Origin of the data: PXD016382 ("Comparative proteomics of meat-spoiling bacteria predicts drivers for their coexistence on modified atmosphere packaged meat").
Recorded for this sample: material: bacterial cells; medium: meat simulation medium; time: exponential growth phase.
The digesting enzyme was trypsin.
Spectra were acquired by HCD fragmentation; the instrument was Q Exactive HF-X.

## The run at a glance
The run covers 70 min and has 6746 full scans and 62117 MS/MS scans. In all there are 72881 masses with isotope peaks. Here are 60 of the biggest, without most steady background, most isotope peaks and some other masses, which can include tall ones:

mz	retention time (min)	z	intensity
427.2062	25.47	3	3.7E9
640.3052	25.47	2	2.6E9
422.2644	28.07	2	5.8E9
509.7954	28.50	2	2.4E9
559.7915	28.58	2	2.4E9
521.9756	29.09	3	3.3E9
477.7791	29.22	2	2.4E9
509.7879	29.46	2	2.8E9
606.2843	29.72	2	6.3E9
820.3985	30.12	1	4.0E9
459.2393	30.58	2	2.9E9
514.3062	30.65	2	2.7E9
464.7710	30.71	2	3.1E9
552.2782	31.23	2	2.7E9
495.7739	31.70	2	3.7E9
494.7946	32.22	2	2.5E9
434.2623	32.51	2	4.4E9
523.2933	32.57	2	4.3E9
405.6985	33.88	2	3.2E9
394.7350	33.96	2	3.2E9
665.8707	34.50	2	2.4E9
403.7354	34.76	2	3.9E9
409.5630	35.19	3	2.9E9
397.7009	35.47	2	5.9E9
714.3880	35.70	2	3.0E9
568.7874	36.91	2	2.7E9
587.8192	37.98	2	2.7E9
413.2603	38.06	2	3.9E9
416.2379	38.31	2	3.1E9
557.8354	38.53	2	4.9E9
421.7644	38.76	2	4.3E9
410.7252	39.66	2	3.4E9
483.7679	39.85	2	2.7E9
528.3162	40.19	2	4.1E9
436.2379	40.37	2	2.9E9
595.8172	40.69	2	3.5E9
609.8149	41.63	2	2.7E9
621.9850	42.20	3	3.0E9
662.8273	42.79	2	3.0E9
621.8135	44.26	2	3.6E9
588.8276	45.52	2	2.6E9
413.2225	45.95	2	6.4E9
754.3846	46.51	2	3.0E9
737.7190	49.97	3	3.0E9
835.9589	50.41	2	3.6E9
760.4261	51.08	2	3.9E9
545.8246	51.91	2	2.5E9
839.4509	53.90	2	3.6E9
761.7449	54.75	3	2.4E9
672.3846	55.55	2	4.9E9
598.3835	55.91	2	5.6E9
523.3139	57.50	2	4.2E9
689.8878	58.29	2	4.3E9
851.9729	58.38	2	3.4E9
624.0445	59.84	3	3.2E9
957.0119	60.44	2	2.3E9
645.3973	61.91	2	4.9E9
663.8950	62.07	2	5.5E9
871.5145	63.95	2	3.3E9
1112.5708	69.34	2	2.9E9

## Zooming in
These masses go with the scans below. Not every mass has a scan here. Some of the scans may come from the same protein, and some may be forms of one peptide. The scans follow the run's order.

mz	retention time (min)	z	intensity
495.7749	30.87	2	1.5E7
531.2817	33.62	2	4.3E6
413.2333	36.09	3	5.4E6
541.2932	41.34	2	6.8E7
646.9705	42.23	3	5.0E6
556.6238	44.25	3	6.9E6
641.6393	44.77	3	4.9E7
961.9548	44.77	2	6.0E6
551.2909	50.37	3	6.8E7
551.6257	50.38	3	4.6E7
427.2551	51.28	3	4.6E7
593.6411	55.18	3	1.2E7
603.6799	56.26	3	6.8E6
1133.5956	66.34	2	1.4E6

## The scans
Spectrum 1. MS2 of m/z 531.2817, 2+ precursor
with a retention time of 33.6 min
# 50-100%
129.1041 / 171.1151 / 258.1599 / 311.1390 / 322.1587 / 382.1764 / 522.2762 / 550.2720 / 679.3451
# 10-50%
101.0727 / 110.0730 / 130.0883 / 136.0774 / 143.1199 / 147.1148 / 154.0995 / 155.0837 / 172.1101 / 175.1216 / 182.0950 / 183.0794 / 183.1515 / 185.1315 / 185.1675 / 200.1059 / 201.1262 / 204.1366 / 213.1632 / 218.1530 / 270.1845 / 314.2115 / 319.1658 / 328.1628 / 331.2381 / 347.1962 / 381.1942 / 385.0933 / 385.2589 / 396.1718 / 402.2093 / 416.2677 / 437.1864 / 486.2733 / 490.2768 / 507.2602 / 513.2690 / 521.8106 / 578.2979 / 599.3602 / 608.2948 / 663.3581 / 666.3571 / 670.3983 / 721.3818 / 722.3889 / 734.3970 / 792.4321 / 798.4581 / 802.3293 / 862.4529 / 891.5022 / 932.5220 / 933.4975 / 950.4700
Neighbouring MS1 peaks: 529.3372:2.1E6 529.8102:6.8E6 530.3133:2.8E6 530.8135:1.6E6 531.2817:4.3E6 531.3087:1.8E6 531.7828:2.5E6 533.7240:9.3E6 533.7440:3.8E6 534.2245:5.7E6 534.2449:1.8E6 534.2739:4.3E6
Likeliest peptide: QAQAILDM[Oxidation]R (very strong)
Protein: DNA gyrase subunit A (gyrA, A0A2R8A4Q2)
Peaks accounted for: 311.14 b3-NH3, 550.27 y4, 322.16 y2, 522.28 p-H2O²⁺, 382.18 b4-NH3, 258.16 y2-CH4SO, 734.40 y6, 663.36 y5, 722.39 b7-H2O, 486.27 y4-CH4SO, 798.46 y7-CH4SO, 182.10 b2-H2O, 172.11 a2, 101.07 a1, 200.11 b2, 670.40 y6-CH4SO, 862.45 y7, 599.36 y5-CH4SO, 437.19 y3, 175.12 y1, 183.08 b2-NH3, 328.16 b3, 381.19 b4-H2O, 933.50 y8
Apparently also in the isolation window: AVVLTAGTSSR (2+, m/z 531.31): 171.12 b2, 270.18 b3, 507.26 y5, 578.30 y6, 679.35 y7, 792.43 y8, 891.50 y9

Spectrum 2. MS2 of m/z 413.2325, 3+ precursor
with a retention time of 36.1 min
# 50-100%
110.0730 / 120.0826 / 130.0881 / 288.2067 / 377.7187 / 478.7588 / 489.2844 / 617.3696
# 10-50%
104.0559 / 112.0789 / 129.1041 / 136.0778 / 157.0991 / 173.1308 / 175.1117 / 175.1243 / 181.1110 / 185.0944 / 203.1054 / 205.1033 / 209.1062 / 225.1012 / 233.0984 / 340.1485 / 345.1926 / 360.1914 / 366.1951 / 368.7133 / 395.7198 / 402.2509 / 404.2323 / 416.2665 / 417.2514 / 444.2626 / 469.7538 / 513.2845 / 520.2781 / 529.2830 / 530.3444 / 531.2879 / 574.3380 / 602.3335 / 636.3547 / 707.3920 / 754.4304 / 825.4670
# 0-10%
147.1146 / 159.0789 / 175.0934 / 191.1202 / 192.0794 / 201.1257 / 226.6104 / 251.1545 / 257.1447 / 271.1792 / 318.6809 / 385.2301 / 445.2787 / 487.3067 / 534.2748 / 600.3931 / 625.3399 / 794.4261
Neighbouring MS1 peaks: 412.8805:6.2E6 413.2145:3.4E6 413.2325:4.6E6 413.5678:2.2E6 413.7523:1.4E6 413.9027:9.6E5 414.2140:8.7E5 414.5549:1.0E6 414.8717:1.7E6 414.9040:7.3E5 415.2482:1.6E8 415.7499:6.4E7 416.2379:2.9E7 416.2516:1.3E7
Likeliest peptide: RTSVSAFSNIR (very strong)
Protein: DNA gyrase subunit A (gyrA, A0A2R8A4Q2)
Peaks accounted for: 120.08 immonium F, 489.28 y4, 288.21 y2, 636.35 y5, 602.33 b6, 513.28 b5-H2O, 444.26 b4, 574.34 a6, 345.19 b3, 416.27 a4, 402.25 y3, 707.39 y6, 271.18 y2-NH3, 794.43 y7, 257.14 b5-H2O²⁺, 318.68 y5²⁺

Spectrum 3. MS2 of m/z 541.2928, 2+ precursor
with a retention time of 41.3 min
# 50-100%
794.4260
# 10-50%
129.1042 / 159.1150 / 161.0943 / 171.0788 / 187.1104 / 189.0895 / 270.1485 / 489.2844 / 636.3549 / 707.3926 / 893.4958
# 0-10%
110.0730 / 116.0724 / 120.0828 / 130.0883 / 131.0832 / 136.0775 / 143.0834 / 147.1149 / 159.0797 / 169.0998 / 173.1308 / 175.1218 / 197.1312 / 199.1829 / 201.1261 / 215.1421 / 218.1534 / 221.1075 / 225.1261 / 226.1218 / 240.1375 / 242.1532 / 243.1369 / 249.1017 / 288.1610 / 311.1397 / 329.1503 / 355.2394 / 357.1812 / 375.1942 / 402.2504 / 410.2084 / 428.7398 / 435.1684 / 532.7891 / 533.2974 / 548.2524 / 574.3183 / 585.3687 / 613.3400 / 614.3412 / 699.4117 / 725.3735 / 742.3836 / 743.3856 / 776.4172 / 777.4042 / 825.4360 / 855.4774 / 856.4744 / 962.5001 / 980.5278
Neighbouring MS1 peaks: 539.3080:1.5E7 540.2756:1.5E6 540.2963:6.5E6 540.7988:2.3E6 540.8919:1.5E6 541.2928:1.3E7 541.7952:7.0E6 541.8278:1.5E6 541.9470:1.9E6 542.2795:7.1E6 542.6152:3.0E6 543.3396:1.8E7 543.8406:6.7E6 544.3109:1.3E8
Compared with scan 2, this peptide measures about 156.10 Da lighter. The peaks in common include scan 2's y3, y4, y5, y6 and y7. Moved by the same mass: scan 2's b3 to 189.09 (b2 here), b4 to 288.16 (b3 here).
Likeliest peptide: TSVSAFSNIR (very strong)
Protein: DNA gyrase subunit A (gyrA, A0A2R8A4Q2)
Peaks accounted for: 794.43 y7, 636.35 y5, 707.39 y6, 189.09 b2, 893.50 y8, 161.09 a2, 270.15 b3-H2O, 489.28 y4, 171.08 b2-H2O, 159.12 int(SV-CO), 187.11 int(SV), 175.12 y1, 120.08 immonium F, 776.42 y7-H2O, 357.18 b4-H2O, 980.53 y9, 402.25 y3, 159.08 int(SA), 288.16 b3, 169.10 int(SV-H2O), 375.19 b4, 777.40 y7-NH3, 131.08 int(SA-CO)

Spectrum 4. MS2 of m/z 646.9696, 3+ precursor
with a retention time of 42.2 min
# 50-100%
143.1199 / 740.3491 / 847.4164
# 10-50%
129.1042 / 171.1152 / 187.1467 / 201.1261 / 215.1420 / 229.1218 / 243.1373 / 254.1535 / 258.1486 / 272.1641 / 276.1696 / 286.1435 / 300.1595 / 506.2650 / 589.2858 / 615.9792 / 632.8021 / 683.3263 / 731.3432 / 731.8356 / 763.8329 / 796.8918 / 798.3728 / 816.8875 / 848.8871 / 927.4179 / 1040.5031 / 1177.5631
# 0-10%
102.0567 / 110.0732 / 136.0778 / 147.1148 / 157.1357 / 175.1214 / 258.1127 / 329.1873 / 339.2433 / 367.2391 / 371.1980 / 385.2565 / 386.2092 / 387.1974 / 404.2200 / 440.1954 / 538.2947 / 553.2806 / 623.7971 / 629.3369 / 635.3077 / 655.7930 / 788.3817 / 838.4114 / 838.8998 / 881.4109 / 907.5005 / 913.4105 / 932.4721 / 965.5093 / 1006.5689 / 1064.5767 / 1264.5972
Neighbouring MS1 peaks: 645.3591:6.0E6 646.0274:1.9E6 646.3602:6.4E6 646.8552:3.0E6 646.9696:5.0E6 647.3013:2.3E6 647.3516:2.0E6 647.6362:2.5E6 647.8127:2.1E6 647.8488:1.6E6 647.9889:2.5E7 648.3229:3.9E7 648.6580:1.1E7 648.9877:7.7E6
Likeliest peptide: IEGITDLTDESDRDGM[Oxidation]R (strong)
Protein: DNA gyrase subunit A (gyrA, A0A2R8A4Q2)
Peaks accounted for: 215.14 a2, 731.84 y13-CH4SO²⁺, 848.89 y15²⁺, 243.14 b2, 272.16 a3, 816.89 y15-CH4SO²⁺, 763.83 y13²⁺, 300.16 b3, 913.41 y16²⁺, 175.12 y1, 881.41 y16-CH4SO²⁺, 623.80 y11-CH4SO²⁺, 655.79 y11²⁺, 102.06 immonium E

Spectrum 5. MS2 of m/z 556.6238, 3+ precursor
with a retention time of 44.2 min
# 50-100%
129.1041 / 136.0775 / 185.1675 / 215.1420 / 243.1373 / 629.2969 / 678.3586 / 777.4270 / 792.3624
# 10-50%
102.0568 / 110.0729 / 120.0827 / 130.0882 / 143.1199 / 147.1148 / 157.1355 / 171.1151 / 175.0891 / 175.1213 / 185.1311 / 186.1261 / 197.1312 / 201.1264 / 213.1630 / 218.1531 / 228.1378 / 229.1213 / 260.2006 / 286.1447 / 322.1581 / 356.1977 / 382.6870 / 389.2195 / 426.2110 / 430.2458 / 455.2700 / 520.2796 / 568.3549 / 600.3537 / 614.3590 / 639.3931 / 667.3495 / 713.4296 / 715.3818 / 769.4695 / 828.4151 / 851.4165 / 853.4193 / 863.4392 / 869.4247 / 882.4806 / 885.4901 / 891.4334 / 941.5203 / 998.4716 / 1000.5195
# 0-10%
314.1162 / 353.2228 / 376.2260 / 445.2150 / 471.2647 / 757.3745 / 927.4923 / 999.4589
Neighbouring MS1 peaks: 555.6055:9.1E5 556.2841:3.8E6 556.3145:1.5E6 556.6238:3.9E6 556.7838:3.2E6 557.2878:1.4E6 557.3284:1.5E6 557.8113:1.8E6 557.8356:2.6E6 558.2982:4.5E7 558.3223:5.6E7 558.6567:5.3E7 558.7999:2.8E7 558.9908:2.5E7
Likeliest peptide: LREDDYVVGM[Oxidation]DVLK (strong)
Protein: DNA gyrase subunit A (gyrA, A0A2R8A4Q2)
Peaks accounted for: 792.36 b6, 129.10 y1-H2O, 629.30 b5, 678.36 y6, 777.43 y7, 136.08 immonium Y, 520.28 y9²⁺, 891.43 b7, 147.11 y1, 713.43 y7-CH4SO, 614.36 y6-CH4SO, 130.09 y1-NH3, 863.44 a7, 102.06 immonium E, 260.20 y2, 389.22 y7²⁺
Apparently also in the isolation window: LDGIDGLGPTR (2+, m/z 557.31): 175.12 y1, 229.12 b2, 286.14 b3, 430.25 y4, 600.35 y6, 715.38 y7, 885.49 y9, 1000.52 y10

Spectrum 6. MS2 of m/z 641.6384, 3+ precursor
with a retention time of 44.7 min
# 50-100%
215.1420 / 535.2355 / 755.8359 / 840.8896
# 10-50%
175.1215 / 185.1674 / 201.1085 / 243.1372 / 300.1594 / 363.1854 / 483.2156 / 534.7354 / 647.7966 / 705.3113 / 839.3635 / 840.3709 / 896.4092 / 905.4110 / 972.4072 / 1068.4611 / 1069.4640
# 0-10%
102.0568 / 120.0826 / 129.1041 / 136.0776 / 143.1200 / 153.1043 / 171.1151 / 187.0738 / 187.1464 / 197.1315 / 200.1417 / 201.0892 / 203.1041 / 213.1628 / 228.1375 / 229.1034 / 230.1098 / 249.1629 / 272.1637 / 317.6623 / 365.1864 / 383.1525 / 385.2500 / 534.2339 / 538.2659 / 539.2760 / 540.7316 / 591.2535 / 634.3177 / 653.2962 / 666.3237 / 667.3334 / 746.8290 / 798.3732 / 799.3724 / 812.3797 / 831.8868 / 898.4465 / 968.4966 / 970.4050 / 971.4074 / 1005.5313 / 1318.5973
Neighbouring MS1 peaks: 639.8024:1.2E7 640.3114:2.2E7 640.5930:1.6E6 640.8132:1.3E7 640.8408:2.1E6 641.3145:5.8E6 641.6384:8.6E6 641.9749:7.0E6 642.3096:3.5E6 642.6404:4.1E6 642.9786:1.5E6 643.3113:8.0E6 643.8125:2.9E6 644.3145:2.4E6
Relative to scan 4, the neutral mass is about 15.99 Da lighter. Recurring here: scan 4's b2, b3 and y1. Moved by the same mass, divided by the ion's charge: that scan's y11²⁺ to 647.80, y13²⁺ to 755.84, y15²⁺ to 840.89, y16²⁺ to 905.41.
Likeliest peptide: IEGITDLTDESDRDGMR (very strong)
Protein: DNA gyrase subunit A (gyrA, A0A2R8A4Q2)
Peaks accounted for: 840.89 y15²⁺, 755.84 y13²⁺, 215.14 a2, 243.14 b2, 905.41 y16²⁺, 300.16 b3, 647.80 y11²⁺, 363.19 y3, 705.31 y12²⁺, 483.22 y8²⁺, 896.41 y16-H2O²⁺, 175.12 y1, 143.12 int(GI-CO), 591.25 y10²⁺, 812.38 y14²⁺, 102.06 immonium E, 634.32 y5, 171.12 int(GI), 831.89 y15-H2O²⁺, 317.66 y5²⁺, 272.16 a3, 187.07 int(EG), 746.83 y13-H2O²⁺, 540.73 y9²⁺
Apparently also in the isolation window: LVPMGEDFSER (2+, m/z 640.31): 213.16 b2, 538.27 y4, 653.30 y5, 839.36 y7, 970.41 y8

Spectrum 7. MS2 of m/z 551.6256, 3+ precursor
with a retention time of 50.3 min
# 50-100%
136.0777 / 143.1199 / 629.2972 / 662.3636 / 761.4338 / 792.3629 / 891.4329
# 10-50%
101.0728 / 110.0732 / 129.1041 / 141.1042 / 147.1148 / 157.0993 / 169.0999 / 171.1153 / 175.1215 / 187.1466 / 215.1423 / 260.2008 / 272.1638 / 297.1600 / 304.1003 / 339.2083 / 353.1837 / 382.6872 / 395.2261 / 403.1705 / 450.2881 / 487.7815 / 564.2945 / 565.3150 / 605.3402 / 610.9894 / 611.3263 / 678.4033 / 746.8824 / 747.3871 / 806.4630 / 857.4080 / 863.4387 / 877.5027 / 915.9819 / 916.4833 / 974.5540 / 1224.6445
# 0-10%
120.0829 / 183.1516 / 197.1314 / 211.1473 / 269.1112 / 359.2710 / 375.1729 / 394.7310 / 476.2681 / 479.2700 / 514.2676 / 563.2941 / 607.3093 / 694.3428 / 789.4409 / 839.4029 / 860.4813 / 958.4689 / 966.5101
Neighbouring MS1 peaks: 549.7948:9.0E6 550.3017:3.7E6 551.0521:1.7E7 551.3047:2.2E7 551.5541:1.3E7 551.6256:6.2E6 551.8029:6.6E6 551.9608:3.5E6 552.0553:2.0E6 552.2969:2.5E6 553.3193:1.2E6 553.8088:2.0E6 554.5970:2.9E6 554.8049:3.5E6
Likeliest peptide: LREDDYVVGMDVLK picked at isotope +1 (very strong)
Protein: DNA gyrase subunit A (gyrA, A0A2R8A4Q2)
Peaks accounted for: 792.36 b6, 662.36 y6, 629.30 b5, 136.08 immonium Y, 761.43 y7, 891.43 b7, 129.10 y1-H2O, 260.20 y2, 403.17 int(VGMD), 863.44 a7, 147.11 y1, 304.10 int(GMD), 605.34 y5, 359.27 y3, 514.27 b4

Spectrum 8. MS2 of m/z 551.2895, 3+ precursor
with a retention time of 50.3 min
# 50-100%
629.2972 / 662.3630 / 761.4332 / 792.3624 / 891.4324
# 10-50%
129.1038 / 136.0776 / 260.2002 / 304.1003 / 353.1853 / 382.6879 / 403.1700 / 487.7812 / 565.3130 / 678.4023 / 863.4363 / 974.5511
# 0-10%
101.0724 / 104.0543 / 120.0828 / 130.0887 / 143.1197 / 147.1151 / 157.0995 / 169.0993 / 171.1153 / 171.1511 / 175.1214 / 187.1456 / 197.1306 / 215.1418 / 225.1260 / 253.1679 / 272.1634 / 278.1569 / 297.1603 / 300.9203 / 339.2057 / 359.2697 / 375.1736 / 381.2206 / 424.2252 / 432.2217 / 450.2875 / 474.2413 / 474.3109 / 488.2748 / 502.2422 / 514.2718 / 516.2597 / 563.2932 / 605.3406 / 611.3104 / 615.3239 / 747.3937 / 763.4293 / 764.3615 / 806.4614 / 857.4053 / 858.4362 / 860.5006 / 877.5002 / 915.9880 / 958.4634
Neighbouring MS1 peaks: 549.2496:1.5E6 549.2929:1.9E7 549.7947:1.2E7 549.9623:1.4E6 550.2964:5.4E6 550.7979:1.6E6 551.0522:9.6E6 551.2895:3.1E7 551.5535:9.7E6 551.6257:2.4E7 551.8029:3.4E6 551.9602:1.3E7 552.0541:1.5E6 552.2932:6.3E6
Relative to scan 5, this peptide measures about 16.00 Da lighter. The peaks in common include scan 5's b5, b6, b7, y1 and y2. Moved by the same mass, divided by the ion's charge: that scan's y6 to 662.36, y7 to 761.43, y7²⁺ to 381.22.
Likeliest peptide: LREDDYVVGMDVLK (very strong)
Protein: DNA gyrase subunit A (gyrA, A0A2R8A4Q2)
Peaks accounted for: 792.36 b6, 662.36 y6, 629.30 b5, 761.43 y7, 891.43 b7, 136.08 immonium Y, 863.44 a7, 403.17 int(VGMD), 304.10 int(GMD), 260.20 y2, 129.10 y1-H2O, 147.12 y1, 605.34 y5, 359.27 y3, 157.10 int(VG), 860.50 y8, 381.22 y7²⁺, 514.27 b4, 130.09 y1-NH3, 104.05 immonium M, 253.17 b2-NH3

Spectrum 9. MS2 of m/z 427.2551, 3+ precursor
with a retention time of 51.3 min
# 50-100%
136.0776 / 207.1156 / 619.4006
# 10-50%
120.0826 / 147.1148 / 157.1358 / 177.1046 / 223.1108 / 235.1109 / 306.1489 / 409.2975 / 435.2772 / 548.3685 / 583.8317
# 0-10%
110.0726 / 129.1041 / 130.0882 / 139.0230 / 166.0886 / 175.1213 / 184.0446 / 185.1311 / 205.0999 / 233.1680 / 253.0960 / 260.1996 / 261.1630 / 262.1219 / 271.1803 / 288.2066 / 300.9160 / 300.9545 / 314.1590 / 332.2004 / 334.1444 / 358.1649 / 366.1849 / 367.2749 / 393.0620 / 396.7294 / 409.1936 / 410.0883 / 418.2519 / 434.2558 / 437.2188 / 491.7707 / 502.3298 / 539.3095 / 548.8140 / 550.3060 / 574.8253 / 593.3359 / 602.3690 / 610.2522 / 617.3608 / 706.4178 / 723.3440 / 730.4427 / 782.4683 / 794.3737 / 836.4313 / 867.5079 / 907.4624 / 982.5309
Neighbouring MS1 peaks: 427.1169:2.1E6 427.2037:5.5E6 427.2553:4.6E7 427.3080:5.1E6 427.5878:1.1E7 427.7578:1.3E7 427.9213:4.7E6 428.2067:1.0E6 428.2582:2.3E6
Likeliest peptide: IALDHIDEIIK (strong)
Protein: DNA gyrase subunit A (gyrA, A0A2R8A4Q2)
Peaks accounted for: 583.83 y10²⁺, 157.14 a2, 147.11 y1, 434.26 y7²⁺, 185.13 b2, 260.20 y2, 130.09 y1-NH3, 491.77 y8²⁺, 907.46 b8, 129.10 y1-H2O, 617.36 y5, 730.44 y6, 332.20 b6²⁺, 982.53 y8, 110.07 immonium H, 867.51 y7, 502.33 y4, 550.31 b5, 539.31 y9-H2O²⁺, 574.83 y10-H2O²⁺

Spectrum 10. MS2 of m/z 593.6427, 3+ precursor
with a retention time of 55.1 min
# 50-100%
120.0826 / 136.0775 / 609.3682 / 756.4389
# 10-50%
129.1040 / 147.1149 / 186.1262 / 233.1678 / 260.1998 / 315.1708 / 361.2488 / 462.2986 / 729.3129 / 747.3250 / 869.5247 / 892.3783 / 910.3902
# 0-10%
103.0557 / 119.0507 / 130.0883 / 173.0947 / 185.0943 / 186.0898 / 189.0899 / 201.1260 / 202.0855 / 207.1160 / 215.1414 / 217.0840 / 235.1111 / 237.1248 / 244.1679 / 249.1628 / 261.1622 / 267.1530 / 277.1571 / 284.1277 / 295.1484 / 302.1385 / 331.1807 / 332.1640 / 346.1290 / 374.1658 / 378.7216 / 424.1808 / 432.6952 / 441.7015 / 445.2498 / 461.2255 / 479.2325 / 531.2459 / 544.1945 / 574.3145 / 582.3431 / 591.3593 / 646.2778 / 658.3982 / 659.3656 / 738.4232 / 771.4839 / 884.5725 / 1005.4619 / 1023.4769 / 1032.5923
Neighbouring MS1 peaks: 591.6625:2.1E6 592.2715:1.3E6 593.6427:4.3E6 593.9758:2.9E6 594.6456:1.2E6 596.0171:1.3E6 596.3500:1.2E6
Likeliest peptide: GKSEEDTYLFFTTLK (very strong)
Protein: DNA gyrase subunit A (gyrA, A0A2R8A4Q2)
Peaks accounted for: 136.08 immonium Y, 756.44 y6, 120.08 immonium F, 609.37 y5, 910.39 b8, 869.52 y7, 462.30 y4, 129.10 y1-H2O, 747.33 b7, 729.31 b7-H2O, 361.25 y3, 147.11 y1, 892.38 b8-H2O, 186.13 b2, 233.17 int(LF-CO), 260.20 y2, 1023.48 b9, 267.15 int(FF-CO), 646.28 b6, 249.16 int(YL-CO), 261.16 int(LF), 130.09 y1-NH3, 217.08 int(SE), 295.15 int(FF), 531.25 b5, 378.72 y6²⁺, 277.16 int(YL), 346.13 int(SEE), 215.14 int(TL), 374.17 b7²⁺, 1032.59 y8, 591.36 y5-H2O, 1005.46 b9-H2O, 189.09 int(SE-CO), 738.42 y6-H2O
Apparently also in the isolation window: DSVILLEQIR (2+, m/z 593.35): 302.14 b3, 658.40 y5, 771.48 y6, 884.57 y7

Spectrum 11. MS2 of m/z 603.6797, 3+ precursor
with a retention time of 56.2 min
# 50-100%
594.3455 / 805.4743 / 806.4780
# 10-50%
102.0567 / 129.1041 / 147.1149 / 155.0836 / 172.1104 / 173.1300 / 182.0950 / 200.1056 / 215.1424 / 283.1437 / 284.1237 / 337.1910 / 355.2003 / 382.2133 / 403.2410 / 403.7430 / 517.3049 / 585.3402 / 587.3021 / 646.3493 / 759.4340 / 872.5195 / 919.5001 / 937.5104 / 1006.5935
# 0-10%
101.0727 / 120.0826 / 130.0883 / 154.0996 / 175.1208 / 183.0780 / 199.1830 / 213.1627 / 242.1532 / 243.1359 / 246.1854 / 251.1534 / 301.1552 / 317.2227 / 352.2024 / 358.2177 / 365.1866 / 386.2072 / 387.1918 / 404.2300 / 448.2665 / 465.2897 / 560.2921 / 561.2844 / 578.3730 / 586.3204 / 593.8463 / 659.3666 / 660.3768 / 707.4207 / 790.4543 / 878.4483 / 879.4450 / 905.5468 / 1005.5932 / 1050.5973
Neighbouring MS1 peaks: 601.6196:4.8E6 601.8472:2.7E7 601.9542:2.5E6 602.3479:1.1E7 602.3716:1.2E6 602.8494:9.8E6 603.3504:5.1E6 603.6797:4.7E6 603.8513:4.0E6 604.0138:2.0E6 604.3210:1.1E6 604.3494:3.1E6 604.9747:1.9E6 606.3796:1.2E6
Likeliest peptide: IHTIIETELLEIQEK (very strong)
Protein: DNA gyrase subunit A (gyrA, A0A2R8A4Q2)
Peaks accounted for: 646.35 y5, 759.43 y6, 517.30 y4, 147.11 y1, 937.51 b8, 102.06 immonium E, 872.52 y7, 129.10 y1-H2O, 919.50 b8-H2O, 790.45 b7-H2O, 707.42 b6, 101.07 immonium Q, 578.37 b5, 1050.60 b9, 465.29 b4, 251.15 b2, 130.09 y1-NH3, 352.20 b3, 386.21 y3-H2O, 387.19 y3-NH3
Apparently also in the isolation window: QATVPFLMAVK (2+, m/z 602.85): 200.11 b2, 246.19 y2, 301.16 b3, 317.22 y3, 448.27 y4, 805.47 y7, 1005.59 y9

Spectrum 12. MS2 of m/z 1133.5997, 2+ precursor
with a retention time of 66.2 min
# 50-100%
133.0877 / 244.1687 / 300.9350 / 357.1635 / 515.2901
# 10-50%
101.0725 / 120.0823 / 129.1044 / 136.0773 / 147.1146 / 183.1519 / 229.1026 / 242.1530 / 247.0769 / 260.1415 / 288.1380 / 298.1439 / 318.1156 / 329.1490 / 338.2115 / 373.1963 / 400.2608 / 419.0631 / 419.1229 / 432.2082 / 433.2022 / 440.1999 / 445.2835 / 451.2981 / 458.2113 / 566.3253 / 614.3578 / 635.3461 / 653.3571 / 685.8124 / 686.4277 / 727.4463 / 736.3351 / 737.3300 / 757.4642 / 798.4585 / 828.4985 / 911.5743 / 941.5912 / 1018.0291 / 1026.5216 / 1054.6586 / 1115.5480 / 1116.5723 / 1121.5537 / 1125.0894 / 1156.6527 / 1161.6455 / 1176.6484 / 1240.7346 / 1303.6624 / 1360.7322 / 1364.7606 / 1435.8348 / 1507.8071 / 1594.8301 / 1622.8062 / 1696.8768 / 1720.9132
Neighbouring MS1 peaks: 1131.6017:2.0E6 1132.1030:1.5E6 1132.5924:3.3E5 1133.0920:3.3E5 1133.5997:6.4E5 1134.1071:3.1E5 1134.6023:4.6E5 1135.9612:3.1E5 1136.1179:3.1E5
Likeliest peptide: LTPMQTSFGFNMLAIVN[Deamidated]GVPK (very strong)
Protein: DNA gyrase subunit A (gyrA, A0A2R8A4Q2)
Peaks accounted for: 244.17 y2, 515.29 y5, 357.16 int(PMQ), 1360.73 y13, 614.36 y6, 400.26 y4, 1026.52 y19²⁺, 1507.81 y14, 147.11 y1, 1594.83 y15, 1156.65 y11, 120.08 immonium F, 458.21 int(TPMQ), 727.45 y7, 1125.09 p-NH3²⁺, 129.10 y1-H2O, 911.57 y9, 1018.03 y19-NH3²⁺, 101.07 immonium Q

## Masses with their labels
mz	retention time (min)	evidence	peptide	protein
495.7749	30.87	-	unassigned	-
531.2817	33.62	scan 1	QAQAILDM[Oxidation]R	gyrA
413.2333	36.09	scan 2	RTSVSAFSNIR	gyrA
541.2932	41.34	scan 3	TSVSAFSNIR	gyrA
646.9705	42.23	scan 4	IEGITDLTDESDRDGM[Oxidation]R	gyrA
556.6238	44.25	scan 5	LREDDYVVGM[Oxidation]DVLK	gyrA
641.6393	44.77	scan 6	IEGITDLTDESDRDGMR	gyrA
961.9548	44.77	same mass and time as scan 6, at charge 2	IEGITDLTDESDRDGMR	gyrA
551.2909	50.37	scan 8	LREDDYVVGMDVLK	gyrA
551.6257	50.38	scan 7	LREDDYVVGMDVLK picked at isotope +1	gyrA
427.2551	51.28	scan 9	IALDHIDEIIK	gyrA
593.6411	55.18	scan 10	GKSEEDTYLFFTTLK	gyrA
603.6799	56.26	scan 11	IHTIIETELLEIQEK	gyrA
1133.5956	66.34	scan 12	LTPMQTSFGFNMLAIVN[Deamidated]GVPK	gyrA

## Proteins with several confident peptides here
- Scans 1, 2, 3, 4, 5, 6, 7, 8, 9, 10, 11 and 12: 9 peptides of DNA gyrase subunit A (gyrA, A0A2R8A4Q2). These scans cover residues 286-302, 323-343, 385-395, 420-428, 464-478, 606-620, 625-635 and 694-707 of its 828 residues.